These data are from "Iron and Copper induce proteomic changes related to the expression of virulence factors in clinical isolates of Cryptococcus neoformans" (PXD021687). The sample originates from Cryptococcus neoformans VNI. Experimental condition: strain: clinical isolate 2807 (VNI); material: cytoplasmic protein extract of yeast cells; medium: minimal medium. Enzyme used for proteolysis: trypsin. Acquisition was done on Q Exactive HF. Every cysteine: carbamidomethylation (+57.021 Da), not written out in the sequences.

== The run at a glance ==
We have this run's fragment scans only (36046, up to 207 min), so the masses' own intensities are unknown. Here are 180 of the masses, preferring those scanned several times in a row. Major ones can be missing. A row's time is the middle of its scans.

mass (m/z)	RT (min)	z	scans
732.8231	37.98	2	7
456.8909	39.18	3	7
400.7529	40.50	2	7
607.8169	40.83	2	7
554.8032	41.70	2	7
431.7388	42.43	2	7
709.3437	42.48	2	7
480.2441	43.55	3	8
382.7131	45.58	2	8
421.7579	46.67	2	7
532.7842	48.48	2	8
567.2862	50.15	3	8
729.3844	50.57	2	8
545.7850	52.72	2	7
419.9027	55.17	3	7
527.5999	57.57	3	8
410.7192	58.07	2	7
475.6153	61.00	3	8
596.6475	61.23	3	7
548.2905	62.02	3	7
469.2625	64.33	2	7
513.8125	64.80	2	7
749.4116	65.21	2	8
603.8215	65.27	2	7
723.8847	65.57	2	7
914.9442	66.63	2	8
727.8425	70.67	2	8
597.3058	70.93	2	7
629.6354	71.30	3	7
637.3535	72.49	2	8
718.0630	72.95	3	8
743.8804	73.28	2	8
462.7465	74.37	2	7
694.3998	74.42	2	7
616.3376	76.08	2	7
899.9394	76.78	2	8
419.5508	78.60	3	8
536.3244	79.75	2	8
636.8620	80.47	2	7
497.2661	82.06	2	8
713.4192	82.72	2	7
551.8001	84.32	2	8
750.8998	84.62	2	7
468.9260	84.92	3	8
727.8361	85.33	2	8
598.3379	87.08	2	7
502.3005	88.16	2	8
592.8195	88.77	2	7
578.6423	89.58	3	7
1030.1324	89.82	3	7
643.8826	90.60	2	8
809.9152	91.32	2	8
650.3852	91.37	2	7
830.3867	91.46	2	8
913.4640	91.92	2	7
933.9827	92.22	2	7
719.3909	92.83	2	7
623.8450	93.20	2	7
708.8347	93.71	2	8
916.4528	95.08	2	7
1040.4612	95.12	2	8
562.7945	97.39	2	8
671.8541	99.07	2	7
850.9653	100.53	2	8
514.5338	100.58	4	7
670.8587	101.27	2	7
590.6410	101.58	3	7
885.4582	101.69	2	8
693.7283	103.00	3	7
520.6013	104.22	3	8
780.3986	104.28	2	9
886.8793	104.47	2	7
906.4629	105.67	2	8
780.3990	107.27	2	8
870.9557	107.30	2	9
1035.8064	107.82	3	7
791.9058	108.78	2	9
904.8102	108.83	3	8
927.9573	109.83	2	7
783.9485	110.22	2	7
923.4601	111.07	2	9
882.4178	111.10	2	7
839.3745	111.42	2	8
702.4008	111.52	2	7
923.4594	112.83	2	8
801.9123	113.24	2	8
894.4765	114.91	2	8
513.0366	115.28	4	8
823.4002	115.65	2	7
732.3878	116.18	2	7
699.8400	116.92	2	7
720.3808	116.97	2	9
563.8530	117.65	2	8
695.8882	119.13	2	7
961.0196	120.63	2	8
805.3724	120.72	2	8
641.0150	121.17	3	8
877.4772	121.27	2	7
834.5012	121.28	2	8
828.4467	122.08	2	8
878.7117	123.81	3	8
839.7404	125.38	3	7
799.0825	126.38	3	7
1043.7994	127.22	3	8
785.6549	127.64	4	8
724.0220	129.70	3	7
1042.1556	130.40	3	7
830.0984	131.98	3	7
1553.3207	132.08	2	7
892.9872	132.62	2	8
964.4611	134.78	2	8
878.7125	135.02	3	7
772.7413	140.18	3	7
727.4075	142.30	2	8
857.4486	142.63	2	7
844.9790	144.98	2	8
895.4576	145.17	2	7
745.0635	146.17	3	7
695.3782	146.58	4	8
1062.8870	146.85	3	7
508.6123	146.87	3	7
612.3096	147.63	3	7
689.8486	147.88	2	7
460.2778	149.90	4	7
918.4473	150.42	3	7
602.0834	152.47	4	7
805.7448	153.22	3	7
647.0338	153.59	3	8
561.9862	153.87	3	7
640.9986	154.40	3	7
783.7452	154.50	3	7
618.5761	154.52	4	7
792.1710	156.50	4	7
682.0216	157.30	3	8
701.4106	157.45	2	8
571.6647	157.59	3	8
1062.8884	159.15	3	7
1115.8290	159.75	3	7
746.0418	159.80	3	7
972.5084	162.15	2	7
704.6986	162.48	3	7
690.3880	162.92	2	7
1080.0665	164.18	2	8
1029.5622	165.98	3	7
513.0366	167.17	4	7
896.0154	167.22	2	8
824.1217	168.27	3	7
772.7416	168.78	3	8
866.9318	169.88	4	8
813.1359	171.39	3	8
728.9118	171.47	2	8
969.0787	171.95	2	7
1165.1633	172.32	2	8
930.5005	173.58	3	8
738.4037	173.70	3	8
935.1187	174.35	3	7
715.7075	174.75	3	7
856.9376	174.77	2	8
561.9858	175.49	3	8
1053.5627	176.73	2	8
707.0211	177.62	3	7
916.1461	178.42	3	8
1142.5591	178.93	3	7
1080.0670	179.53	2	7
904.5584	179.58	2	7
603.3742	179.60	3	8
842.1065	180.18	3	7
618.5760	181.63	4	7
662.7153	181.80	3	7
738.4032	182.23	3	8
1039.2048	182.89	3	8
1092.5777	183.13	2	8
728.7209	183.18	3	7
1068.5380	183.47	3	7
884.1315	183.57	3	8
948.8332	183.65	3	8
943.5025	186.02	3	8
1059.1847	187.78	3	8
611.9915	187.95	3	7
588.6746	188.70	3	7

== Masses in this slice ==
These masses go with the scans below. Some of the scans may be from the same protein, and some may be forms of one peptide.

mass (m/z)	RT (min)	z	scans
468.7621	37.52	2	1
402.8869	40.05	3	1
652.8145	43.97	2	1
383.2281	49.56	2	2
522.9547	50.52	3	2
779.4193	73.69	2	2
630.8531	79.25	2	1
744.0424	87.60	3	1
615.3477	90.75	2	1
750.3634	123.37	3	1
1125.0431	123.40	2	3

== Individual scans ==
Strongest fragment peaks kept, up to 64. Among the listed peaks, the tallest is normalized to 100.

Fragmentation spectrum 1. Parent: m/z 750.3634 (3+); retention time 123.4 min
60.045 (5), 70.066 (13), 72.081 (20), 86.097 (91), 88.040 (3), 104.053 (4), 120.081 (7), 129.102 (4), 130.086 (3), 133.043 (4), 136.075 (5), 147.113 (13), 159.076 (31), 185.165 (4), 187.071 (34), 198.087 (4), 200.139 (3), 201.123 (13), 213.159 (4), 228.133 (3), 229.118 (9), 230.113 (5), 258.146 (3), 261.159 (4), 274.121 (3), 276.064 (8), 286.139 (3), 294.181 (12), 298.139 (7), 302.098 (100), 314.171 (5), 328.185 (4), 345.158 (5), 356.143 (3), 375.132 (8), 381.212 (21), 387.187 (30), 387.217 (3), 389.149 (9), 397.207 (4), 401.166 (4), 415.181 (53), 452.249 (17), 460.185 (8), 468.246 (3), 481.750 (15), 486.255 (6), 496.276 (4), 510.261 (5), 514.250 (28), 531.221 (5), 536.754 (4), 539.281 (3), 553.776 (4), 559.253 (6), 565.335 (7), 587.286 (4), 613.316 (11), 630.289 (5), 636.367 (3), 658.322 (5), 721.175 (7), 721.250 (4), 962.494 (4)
Peptide call: DADIVVDCIAASGPDNALASFK
Estimated probability: 0.99
Source protein: NAD-dependent epimerase/dehydratase domain-containing protein (CNAG_01081, J9VTM0)
Peak identities:
- imm. S, 60.05
- imm. P, 70.07
- imm. V, 72.08
- imm. L/I, 86.10
- a1, 88.04
- imm. F, 120.08
- y1-H2O, 129.10
- y1-NH3, 130.09
- imm. C(cam), 133.04
- y1, 147.11
- a2, 159.08
- int(IV-CO), 185.17
- b2, 187.07
- int(DI-CO), 201.12
- int(IV), 213.16
- int(DI), 229.12
- int(AAS), 230.11
- int(CI), 274.12
- int(DC), 276.06
- y2, 294.18
- b3, 302.10
- int(VVD), 314.17
- int(DIV), 328.19
- int(CIA), 345.16
- int(VDC), 375.13
- y3, 381.21
- a4, 387.19
- int(DCI), 389.15
- b4, 415.18
- y4, 452.25
- int(DCIA), 460.19
- y9²⁺, 481.75
- a5, 486.26
- y10²⁺, 510.26
- b5, 514.25
- y11²⁺, 553.78
- y5, 565.34
- b6, 613.32
- y6, 636.37
- y9, 962.49

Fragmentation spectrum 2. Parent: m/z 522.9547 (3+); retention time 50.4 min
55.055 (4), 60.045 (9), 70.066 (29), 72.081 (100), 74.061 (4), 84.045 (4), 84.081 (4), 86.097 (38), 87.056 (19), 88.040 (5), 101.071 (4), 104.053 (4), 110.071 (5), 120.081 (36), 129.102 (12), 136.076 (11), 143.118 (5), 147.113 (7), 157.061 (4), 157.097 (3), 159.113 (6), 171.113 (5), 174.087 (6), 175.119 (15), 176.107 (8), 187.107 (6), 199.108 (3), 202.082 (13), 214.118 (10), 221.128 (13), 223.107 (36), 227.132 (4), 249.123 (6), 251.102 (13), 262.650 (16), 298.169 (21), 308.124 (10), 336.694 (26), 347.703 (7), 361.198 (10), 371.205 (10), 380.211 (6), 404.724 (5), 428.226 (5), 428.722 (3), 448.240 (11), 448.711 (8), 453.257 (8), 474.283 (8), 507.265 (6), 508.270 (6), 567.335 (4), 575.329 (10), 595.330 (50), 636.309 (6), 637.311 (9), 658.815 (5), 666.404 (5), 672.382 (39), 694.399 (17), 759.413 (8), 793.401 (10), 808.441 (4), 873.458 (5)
Peptide call: RPAQAAVNSPTIWR
Estimated probability: 0.99
Source protein: NAD-dependent epimerase/dehydratase domain-containing protein (CNAG_01081, J9VTM0)
Peak identities:
- imm. S, 60.05
- imm. P, 70.07
- imm. V, 72.08
- imm. T, 74.06
- imm. Q-NH3, 84.05
- imm. L/I, 86.10
- imm. N, 87.06
- imm. Q, 101.07
- int(AV-CO), 143.12
- int(AV), 171.11
- int(NS-CO), 174.09
- y1, 175.12
- int(PT), 199.11
- int(NS), 202.08
- int(VN), 214.12
- b4²⁺, 227.13
- b5²⁺, 262.65
- b6²⁺, 298.17
- y5²⁺, 336.69
- b7²⁺, 347.70
- y2, 361.20
- y6-H2O²⁺, 371.21
- y6²⁺, 380.21
- b8²⁺, 404.72
- y7-H2O²⁺, 428.23
- y7-NH3²⁺, 428.72
- b9²⁺, 448.24
- b4, 453.26
- y3, 474.28
- b5-NH3, 507.27
- a6, 567.34
- y4, 575.33
- b6, 595.33
- a7, 666.40
- y5, 672.38
- b7, 694.40
- y6, 759.41
- b8, 808.44
- y7, 873.46

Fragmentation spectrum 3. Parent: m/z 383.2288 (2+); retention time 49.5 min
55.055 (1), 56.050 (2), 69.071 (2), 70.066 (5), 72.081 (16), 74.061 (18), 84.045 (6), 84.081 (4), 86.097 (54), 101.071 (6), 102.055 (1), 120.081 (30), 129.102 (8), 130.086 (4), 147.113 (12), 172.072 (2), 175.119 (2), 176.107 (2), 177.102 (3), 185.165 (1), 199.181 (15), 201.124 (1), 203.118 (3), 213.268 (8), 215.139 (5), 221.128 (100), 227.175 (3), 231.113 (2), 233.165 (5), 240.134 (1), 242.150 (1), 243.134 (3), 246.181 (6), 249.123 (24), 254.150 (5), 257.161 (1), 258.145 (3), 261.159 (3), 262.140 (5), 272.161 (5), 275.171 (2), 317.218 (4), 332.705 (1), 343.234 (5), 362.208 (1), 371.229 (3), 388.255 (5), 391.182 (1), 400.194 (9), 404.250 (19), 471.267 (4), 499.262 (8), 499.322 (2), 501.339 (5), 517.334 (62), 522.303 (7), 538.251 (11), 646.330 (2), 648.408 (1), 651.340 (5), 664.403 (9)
Peptide call: TFLSAVK
Estimated probability: 0.99
Source protein: NAD-dependent epimerase/dehydratase domain-containing protein (CNAG_01081, J9VTM0)
Peak identities:
- imm. V, 72.08
- a1, 74.06
- imm. K-NH3, 84.08
- imm. L/I, 86.10
- imm. F, 120.08
- y1-H2O, 129.10
- y1-NH3, 130.09
- y1, 147.11
- int(LS), 201.12
- a2, 221.13
- b2-H2O, 231.11
- int(FL-CO), 233.17
- int(SAV-H2O), 240.13
- y2, 246.18
- b2, 249.12
- int(LSA-H2O), 254.15
- int(SAV), 258.15
- int(FL), 261.16
- int(LSA), 272.16
- y3, 317.22
- y6²⁺, 332.71
- b3, 362.21
- int(LSAV), 371.23
- y4, 404.25
- y5-H2O, 499.32
- y5, 517.33
- y6, 664.40

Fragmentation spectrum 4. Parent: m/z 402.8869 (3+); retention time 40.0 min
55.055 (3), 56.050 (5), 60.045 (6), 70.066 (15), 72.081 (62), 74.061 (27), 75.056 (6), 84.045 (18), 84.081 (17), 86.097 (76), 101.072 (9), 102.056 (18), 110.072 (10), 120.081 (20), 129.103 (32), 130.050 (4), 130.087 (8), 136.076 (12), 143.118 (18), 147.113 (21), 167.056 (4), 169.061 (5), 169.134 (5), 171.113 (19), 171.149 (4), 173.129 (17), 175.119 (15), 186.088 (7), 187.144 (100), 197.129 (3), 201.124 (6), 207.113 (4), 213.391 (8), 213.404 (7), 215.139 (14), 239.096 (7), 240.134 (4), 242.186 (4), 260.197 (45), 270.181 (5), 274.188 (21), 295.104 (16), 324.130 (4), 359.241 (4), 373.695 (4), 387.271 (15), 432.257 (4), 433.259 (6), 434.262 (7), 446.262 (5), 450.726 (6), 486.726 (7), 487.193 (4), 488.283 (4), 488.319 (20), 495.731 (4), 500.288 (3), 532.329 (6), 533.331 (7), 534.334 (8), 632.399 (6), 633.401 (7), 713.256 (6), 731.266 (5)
Peptide call: GQKEFETIVR
Estimated probability: 0.98
Source protein: NAD-dependent epimerase/dehydratase domain-containing protein (CNAG_01081, J9VTM0)
Peak identities:
- imm. V, 72.08
- imm. T, 74.06
- imm. E-H2O, 84.05
- imm. K-NH3, 84.08
- imm. L/I, 86.10
- imm. Q, 101.07
- imm. E, 102.06
- imm. F, 120.08
- b2-NH3, 169.06
- y1, 175.12
- b2, 186.09
- y2, 274.19
- y3, 387.27
- y4, 488.32

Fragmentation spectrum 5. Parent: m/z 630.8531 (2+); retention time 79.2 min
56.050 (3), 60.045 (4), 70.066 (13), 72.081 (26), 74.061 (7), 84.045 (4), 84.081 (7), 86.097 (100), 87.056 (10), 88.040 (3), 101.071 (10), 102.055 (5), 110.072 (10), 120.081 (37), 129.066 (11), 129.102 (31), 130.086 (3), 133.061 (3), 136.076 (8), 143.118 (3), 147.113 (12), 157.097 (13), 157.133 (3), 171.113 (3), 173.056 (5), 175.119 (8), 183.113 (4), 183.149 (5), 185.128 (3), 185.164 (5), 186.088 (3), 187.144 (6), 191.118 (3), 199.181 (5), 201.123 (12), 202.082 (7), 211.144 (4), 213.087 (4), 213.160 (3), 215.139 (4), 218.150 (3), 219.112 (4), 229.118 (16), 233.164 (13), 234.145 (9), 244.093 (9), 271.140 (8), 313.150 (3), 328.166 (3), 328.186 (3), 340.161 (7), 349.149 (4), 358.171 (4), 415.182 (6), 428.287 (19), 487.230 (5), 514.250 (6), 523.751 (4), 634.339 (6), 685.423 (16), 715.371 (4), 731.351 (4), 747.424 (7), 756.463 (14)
Peptide call: GVNSFAGSLPLAK
Estimated probability: 0.99
Source protein: Lysophospholipase (CNAG_03786, J9VGL9)
Peak identities:
- imm. S, 60.05
- imm. P, 70.07
- imm. V, 72.08
- imm. K-NH3, 84.08
- imm. L/I, 86.10
- imm. N, 87.06
- int(AG-CO), 101.07
- imm. F, 120.08
- int(AG), 129.07
- a2, 129.10
- y1-NH3, 130.09
- y1, 147.11
- b2, 157.10
- int(LA-CO), 157.13
- int(LP-CO), 183.15
- int(LA), 185.13
- int(FA-CO), 191.12
- y2-NH3, 201.12
- int(NS), 202.08
- int(LP), 211.14
- y2, 218.15
- int(FA), 219.11
- b3, 271.14
- b4-H2O, 340.16
- int(NSF), 349.15
- b4, 358.17
- y4, 428.29
- b5-H2O, 487.23
- y7, 685.42
- y8, 756.46

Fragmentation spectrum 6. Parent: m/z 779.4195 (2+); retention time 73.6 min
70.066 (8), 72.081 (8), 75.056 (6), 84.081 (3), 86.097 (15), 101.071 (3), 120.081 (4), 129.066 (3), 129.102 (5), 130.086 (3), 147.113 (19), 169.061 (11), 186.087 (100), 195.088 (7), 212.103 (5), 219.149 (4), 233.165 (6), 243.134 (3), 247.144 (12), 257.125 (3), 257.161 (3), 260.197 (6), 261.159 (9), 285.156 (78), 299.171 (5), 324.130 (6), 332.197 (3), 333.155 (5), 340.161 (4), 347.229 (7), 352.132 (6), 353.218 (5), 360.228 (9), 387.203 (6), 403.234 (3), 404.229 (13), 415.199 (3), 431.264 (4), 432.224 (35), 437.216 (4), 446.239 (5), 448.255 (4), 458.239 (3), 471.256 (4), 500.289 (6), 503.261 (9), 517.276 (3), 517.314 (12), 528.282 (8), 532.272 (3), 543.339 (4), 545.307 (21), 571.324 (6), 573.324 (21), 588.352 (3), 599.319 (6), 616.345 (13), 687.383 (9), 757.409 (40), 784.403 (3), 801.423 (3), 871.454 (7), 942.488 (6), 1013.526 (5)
Peptide call: GQVFIAANPSPESLK
Estimated probability: 0.99
Source protein: NAD-dependent epimerase/dehydratase domain-containing protein (CNAG_01081, J9VTM0)
Peak identities:
- imm. P, 70.07
- imm. V, 72.08
- imm. K-NH3, 84.08
- imm. L/I, 86.10
- imm. Q, 101.07
- imm. F, 120.08
- y1-H2O, 129.10
- y1-NH3, 130.09
- y1, 147.11
- b2-NH3, 169.06
- b2, 186.09
- int(NP), 212.10
- int(VF-CO), 219.15
- int(FI-CO), 233.17
- int(VF), 247.14
- int(AAN), 257.13
- a3, 257.16
- y2, 260.20
- int(FI), 261.16
- b3, 285.16
- int(FIA), 332.20
- y3, 347.23
- int(VFI), 360.23
- int(FIAA), 403.23
- a4, 404.23
- b4-NH3, 415.20
- int(VFIA), 431.26
- b4, 432.22
- a5, 517.31
- b5-NH3, 528.28
- b5, 545.31
- y5, 573.32
- a6, 588.35
- b6-NH3, 599.32
- b6, 616.35
- b7, 687.38
- y7, 757.41
- b8-NH3, 784.40
- b8, 801.42
- y8, 871.45
- y9, 942.49
- y10, 1013.53

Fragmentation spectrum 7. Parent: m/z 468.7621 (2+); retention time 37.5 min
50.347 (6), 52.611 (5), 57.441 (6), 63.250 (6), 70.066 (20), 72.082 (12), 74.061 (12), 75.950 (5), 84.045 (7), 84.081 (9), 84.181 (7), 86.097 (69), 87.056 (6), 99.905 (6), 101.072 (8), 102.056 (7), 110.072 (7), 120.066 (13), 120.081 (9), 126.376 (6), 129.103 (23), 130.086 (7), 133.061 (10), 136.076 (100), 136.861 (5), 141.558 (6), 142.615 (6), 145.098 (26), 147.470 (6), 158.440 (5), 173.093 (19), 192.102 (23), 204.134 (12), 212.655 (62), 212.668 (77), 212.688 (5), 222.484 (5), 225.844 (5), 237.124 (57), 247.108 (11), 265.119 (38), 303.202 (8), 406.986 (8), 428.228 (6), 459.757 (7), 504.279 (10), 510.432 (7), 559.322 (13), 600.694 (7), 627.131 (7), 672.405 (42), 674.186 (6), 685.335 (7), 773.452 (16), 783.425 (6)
Peptide call: YTLQQVGK
Estimated probability: 0.99
Source protein: 5'-3' exoribonuclease 1 (CNAG_02175, J9VVA5)
Peak identities:
- imm. V, 72.08
- imm. T, 74.06
- imm. Q-NH3, 84.05
- imm. K-NH3, 84.08
- imm. L/I, 86.10
- imm. Q, 101.07
- y1-H2O, 129.10
- y1-NH3, 130.09
- imm. Y, 136.08
- y2, 204.13
- a2, 237.12
- b2-H2O, 247.11
- b2, 265.12
- y3, 303.20
- p-H2O²⁺, 459.76
- y5, 559.32
- y6, 672.41
- y7, 773.45

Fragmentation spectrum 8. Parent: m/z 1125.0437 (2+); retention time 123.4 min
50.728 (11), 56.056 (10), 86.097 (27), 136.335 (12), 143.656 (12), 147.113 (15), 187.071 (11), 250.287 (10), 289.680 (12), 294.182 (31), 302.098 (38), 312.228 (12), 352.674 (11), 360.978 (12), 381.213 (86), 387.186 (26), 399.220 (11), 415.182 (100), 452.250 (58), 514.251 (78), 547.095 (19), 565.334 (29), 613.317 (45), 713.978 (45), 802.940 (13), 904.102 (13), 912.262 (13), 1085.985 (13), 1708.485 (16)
Same neutral mass as scan 1, in a different charge state and at about the same time. Shared peaks include scan 1's b4, b5, b6, y1, y2, y3, y4 and y5.
Peptide call: DADIVVDCIAASGPDNALASFK
Estimated probability: 0.90
Source protein: NAD-dependent epimerase/dehydratase domain-containing protein (CNAG_01081, J9VTM0)
Peak identities:
- imm. L/I, 86.10
- y1, 147.11
- b2, 187.07
- y2, 294.18
- b3, 302.10
- int(IVV), 312.23
- y3, 381.21
- a4, 387.19
- int(ADIV), 399.22
- b4, 415.18
- y4, 452.25
- b5, 514.25
- y5, 565.33
- b6, 613.32

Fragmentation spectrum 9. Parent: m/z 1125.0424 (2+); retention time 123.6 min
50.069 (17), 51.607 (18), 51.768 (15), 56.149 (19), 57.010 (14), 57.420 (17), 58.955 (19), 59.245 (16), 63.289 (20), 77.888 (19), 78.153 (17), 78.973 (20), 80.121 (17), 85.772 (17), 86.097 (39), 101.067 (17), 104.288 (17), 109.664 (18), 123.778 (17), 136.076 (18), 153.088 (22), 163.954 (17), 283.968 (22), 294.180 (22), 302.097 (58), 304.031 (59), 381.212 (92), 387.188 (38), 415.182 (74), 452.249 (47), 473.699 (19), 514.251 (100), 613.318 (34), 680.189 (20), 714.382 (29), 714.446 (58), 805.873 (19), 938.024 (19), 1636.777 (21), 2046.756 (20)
The same neutral mass as scan 1, in a different charge state and at about the same time. The peaks in common include that scan's b3, b4, b5, b6, y2, y3 and y4.
Peptide call: DADIVVDCIAASGPDNALASFK
Estimated probability: 0.90
Source protein: NAD-dependent epimerase/dehydratase domain-containing protein (CNAG_01081, J9VTM0)
Peak identities:
- imm. L/I, 86.10
- y2, 294.18
- b3, 302.10
- y3, 381.21
- a4, 387.19
- b4, 415.18
- y4, 452.25
- b5, 514.25
- b6, 613.32

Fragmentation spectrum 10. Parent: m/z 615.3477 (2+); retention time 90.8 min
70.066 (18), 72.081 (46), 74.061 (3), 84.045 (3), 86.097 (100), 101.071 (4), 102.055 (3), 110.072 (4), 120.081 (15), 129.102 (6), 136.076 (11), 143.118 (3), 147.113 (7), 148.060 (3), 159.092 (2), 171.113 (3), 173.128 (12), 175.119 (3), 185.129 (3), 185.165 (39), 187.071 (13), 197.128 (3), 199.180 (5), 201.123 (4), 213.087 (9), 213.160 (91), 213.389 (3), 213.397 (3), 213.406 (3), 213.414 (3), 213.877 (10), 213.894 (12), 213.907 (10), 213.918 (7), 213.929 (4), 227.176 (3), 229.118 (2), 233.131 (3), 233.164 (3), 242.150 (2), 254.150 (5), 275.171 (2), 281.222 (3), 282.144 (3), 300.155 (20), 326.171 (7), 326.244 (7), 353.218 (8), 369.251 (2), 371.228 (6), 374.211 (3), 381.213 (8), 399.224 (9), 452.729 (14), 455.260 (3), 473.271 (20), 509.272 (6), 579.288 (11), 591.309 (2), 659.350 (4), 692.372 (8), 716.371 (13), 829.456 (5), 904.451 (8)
Peptide call: VIIPDLPSYGR
Estimated probability: 0.95
Source protein: Lysophospholipase (CNAG_03786, J9VGL9)
Peak identities:
- imm. P, 70.07
- imm. V, 72.08
- imm. L/I, 86.10
- imm. Y, 136.08
- y1, 175.12
- a2, 185.17
- int(II-CO), 199.18
- int(DL-CO), 201.12
- int(PD), 213.09
- b2, 213.16
- int(II), 227.18
- int(DL), 229.12
- int(IPD), 326.17
- b3, 326.24
- y8²⁺, 452.73
- y9²⁺, 509.27
- y5, 579.29
- y6, 692.37
- y8, 904.45

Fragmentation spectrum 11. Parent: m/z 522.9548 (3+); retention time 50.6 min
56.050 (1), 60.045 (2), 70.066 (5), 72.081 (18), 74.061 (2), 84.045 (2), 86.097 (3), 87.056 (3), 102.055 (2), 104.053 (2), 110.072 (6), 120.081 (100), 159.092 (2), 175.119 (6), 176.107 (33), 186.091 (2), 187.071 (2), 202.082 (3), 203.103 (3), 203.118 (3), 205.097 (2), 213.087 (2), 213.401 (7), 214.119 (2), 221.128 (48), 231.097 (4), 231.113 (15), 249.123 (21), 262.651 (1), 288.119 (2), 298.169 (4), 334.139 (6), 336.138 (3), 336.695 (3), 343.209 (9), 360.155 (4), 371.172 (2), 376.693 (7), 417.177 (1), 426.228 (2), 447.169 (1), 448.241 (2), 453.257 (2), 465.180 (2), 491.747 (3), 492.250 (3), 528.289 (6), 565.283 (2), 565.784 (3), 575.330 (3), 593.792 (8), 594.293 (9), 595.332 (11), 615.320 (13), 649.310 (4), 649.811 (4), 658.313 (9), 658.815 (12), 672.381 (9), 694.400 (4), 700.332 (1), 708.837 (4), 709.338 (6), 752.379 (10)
The same precursor as scan 2 and at about the same time. Shared peaks include scan 2's b6, b6²⁺, b7, b9²⁺, y1, y4, y5 and y5²⁺.
Peptide call: RPAQAAVNSPTIWR
Estimated probability: 0.99
Source protein: NAD-dependent epimerase/dehydratase domain-containing protein (CNAG_01081, J9VTM0)
Peak identities:
- imm. S, 60.05
- imm. P, 70.07
- imm. V, 72.08
- imm. T, 74.06
- imm. Q-NH3, 84.05
- imm. L/I, 86.10
- imm. N, 87.06
- imm. W, 159.09
- y1, 175.12
- b5²⁺, 262.65
- b6²⁺, 298.17
- y5²⁺, 336.70
- b9²⁺, 448.24
- b4, 453.26
- y4, 575.33
- b6, 595.33
- y5, 672.38
- b7, 694.40
Another precursor seems to contribute: FTEGFMVHSGQPAR [z=3] - b2 249.12, y3 343.21, y5 528.29, y6 615.32, y7 752.38

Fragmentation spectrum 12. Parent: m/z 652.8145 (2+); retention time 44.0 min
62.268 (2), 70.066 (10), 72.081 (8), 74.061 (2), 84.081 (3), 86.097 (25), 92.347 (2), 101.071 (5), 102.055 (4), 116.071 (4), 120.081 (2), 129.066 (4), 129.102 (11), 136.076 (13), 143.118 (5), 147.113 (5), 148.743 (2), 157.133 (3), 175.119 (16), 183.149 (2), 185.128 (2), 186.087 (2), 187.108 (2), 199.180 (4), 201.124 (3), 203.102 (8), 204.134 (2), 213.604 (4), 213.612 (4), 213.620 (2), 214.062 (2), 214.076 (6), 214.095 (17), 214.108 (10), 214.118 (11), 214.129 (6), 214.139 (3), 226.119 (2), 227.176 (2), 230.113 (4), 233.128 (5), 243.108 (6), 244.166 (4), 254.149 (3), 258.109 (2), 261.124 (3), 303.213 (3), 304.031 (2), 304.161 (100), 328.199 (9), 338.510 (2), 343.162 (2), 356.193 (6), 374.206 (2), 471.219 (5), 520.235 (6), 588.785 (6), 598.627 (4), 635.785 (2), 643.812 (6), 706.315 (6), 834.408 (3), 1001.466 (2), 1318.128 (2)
Peptide call: GAGGLDKWTDER
Estimated probability: 0.99
Source protein: NAD-dependent epimerase/dehydratase domain-containing protein (CNAG_01081, J9VTM0)
Peak identities:
- imm. T, 74.06
- imm. K-NH3, 84.08
- imm. L/I, 86.10
- a2, 101.07
- imm. E, 102.06
- b2, 129.07
- y1, 175.12
- b3, 186.09
- b4, 243.11
- y2, 304.16
- a5, 328.20
- int(GGLD), 343.16
- b5, 356.19
- b6, 471.22
- y4, 520.24
- y10²⁺, 588.79
- p-H2O²⁺, 643.81
- y5, 706.32
- y6, 834.41
- b10, 1001.47

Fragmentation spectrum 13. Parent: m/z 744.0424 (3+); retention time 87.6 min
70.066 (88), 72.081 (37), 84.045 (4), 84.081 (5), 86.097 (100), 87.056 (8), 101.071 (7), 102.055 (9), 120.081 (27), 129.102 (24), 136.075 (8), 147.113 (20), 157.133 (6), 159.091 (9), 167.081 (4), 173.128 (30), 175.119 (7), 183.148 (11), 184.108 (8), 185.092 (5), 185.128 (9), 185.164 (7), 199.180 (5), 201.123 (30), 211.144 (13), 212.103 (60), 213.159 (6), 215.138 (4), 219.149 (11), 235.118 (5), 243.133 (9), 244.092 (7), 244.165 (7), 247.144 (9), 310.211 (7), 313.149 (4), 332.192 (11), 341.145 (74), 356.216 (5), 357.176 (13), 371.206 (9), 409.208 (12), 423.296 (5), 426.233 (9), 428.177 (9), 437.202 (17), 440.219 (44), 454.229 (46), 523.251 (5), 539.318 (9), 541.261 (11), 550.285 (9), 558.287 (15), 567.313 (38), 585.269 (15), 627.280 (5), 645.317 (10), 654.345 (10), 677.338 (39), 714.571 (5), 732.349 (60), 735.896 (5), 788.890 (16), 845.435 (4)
Peptide call: LSPNEILPIVCDPHSPEGQK
Estimated probability: 0.99
Source protein: NAD-dependent epimerase/dehydratase domain-containing protein (CNAG_01081, J9VTM0)
Peak identities:
- imm. P, 70.07
- imm. V, 72.08
- imm. E-H2O, 84.05
- imm. K-NH3, 84.08
- imm. L/I, 86.10
- imm. N, 87.06
- imm. Q, 101.07
- imm. E, 102.06
- y1-H2O, 129.10
- y1, 147.11
- int(SP-H2O), 167.08
- a2, 173.13
- int(LP-CO), 183.15
- int(PN-CO), 184.11
- int(SP), 185.09
- int(IV-CO), 185.16
- b2, 201.12
- int(LP), 211.14
- int(PN), 212.10
- int(IV), 213.16
- int(EI-CO), 215.14
- int(PH), 235.12
- int(EI), 243.13
- int(NE), 244.09
- int(PIV), 310.21
- y3, 332.19
- int(PNE), 341.15
- int(EIL), 356.22
- int(NEI), 357.18
- int(LPIV), 423.30
- int(SPNE), 428.18
- y8²⁺, 440.22
- int(PNEI), 454.23
- b5-H2O, 523.25
- b5, 541.26
- y5, 558.29
- int(PNEIL), 567.31
- int(PIVCD), 585.27
- y11²⁺, 627.28
- y6, 645.32
- b6, 654.35
- y18³⁺, 677.34
- y13²⁺, 732.35
- y14²⁺, 788.89
- y15²⁺, 845.44

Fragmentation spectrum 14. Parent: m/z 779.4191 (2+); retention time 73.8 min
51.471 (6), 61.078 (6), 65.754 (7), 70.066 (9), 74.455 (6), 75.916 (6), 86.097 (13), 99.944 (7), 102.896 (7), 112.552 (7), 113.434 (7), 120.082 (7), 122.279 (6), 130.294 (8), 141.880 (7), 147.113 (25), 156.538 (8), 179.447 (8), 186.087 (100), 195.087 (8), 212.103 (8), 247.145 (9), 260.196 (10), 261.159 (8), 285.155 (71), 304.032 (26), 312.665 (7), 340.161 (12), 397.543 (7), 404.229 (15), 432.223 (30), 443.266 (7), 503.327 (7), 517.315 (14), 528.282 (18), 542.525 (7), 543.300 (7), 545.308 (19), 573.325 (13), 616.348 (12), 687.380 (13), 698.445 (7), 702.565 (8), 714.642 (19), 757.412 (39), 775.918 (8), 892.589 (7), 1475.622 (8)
The same precursor as scan 6 and at about the same time. The peaks in common include that scan's b4, b5, b6, b7, y1, y2, y5 and y7.
Peptide call: GQVFIAANPSPESLK
Estimated probability: 0.99
Source protein: NAD-dependent epimerase/dehydratase domain-containing protein (CNAG_01081, J9VTM0)
Peak identities:
- imm. P, 70.07
- imm. L/I, 86.10
- imm. F, 120.08
- y1, 147.11
- b2, 186.09
- int(NP), 212.10
- int(VF), 247.15
- y2, 260.20
- int(FI), 261.16
- b3, 285.16
- a4, 404.23
- b4, 432.22
- a5, 517.32
- b5-NH3, 528.28
- b5, 545.31
- y5, 573.33
- b6, 616.35
- b7, 687.38
- y7, 757.41

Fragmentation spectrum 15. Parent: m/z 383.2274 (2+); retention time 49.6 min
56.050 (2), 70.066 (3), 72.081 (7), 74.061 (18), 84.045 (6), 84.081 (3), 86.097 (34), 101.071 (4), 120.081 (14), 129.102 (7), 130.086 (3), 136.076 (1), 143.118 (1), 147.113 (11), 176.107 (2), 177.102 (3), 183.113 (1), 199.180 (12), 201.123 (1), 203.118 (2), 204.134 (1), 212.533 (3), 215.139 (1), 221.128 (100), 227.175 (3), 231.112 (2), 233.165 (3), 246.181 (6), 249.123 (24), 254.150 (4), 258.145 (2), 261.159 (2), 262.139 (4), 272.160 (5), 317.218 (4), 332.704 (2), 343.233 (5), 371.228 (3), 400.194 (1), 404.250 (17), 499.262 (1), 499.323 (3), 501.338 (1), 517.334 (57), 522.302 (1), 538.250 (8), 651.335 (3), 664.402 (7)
The same precursor as scan 3 and at about the same time. Shared peaks include that scan's b2, y1, y2, y3, y4, y5, y6 and y6²⁺.
Peptide call: TFLSAVK
Estimated probability: 0.99
Source protein: NAD-dependent epimerase/dehydratase domain-containing protein (CNAG_01081, J9VTM0)
Peak identities:
- imm. V, 72.08
- a1, 74.06
- imm. K-NH3, 84.08
- imm. L/I, 86.10
- imm. F, 120.08
- y1-H2O, 129.10
- y1-NH3, 130.09
- y1, 147.11
- int(LS-H2O), 183.11
- int(LS), 201.12
- a2, 221.13
- b2-H2O, 231.11
- int(FL-CO), 233.17
- y2, 246.18
- b2, 249.12
- int(LSA-H2O), 254.15
- int(SAV), 258.15
- int(FL), 261.16
- int(LSA), 272.16
- y3, 317.22
- y6²⁺, 332.70
- int(LSAV), 371.23
- y4, 404.25
- y5-H2O, 499.32
- y5, 517.33
- y6, 664.40

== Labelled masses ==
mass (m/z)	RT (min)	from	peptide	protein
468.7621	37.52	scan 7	YTLQQVGK	5'-3' exoribonuclease 1 (J9VVA5)
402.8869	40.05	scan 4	GQKEFETIVR	NAD-dependent epimerase/dehydratase domain-containing protein (J9VTM0)
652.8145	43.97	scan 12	GAGGLDKWTDER	NAD-dependent epimerase/dehydratase domain-containing protein (J9VTM0)
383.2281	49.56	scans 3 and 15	TFLSAVK	NAD-dependent epimerase/dehydratase domain-containing protein (J9VTM0)
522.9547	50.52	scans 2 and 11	RPAQAAVNSPTIWR	NAD-dependent epimerase/dehydratase domain-containing protein (J9VTM0)
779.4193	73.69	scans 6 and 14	GQVFIAANPSPESLK	NAD-dependent epimerase/dehydratase domain-containing protein (J9VTM0)
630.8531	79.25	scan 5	GVNSFAGSLPLAK	Lysophospholipase (J9VGL9)
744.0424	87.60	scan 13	LSPNEILPIVCDPHSPEGQK	NAD-dependent epimerase/dehydratase domain-containing protein (J9VTM0)
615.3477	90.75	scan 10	VIIPDLPSYGR	Lysophospholipase (J9VGL9)
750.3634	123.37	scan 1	DADIVVDCIAASGPDNALASFK	NAD-dependent epimerase/dehydratase domain-containing protein (J9VTM0)
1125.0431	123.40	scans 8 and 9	DADIVVDCIAASGPDNALASFK	NAD-dependent epimerase/dehydratase domain-containing protein (J9VTM0)

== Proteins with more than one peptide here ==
- Scans 1, 2, 3, 4, 6, 8, 9, 11, 12, 13, 14 and 15: 7 peptides of NAD-dependent epimerase/dehydratase domain-containing protein (CNAG_01081, J9VTM0). These scans cover residues 41-60, 68-96, 119-144, 190-199 and 228-242 of its 313 residues.
- Scans 5 and 10: 2 peptides of Lysophospholipase (CNAG_03786, J9VGL9). These scans cover residues 152-162 and 293-305 of its 426 residues.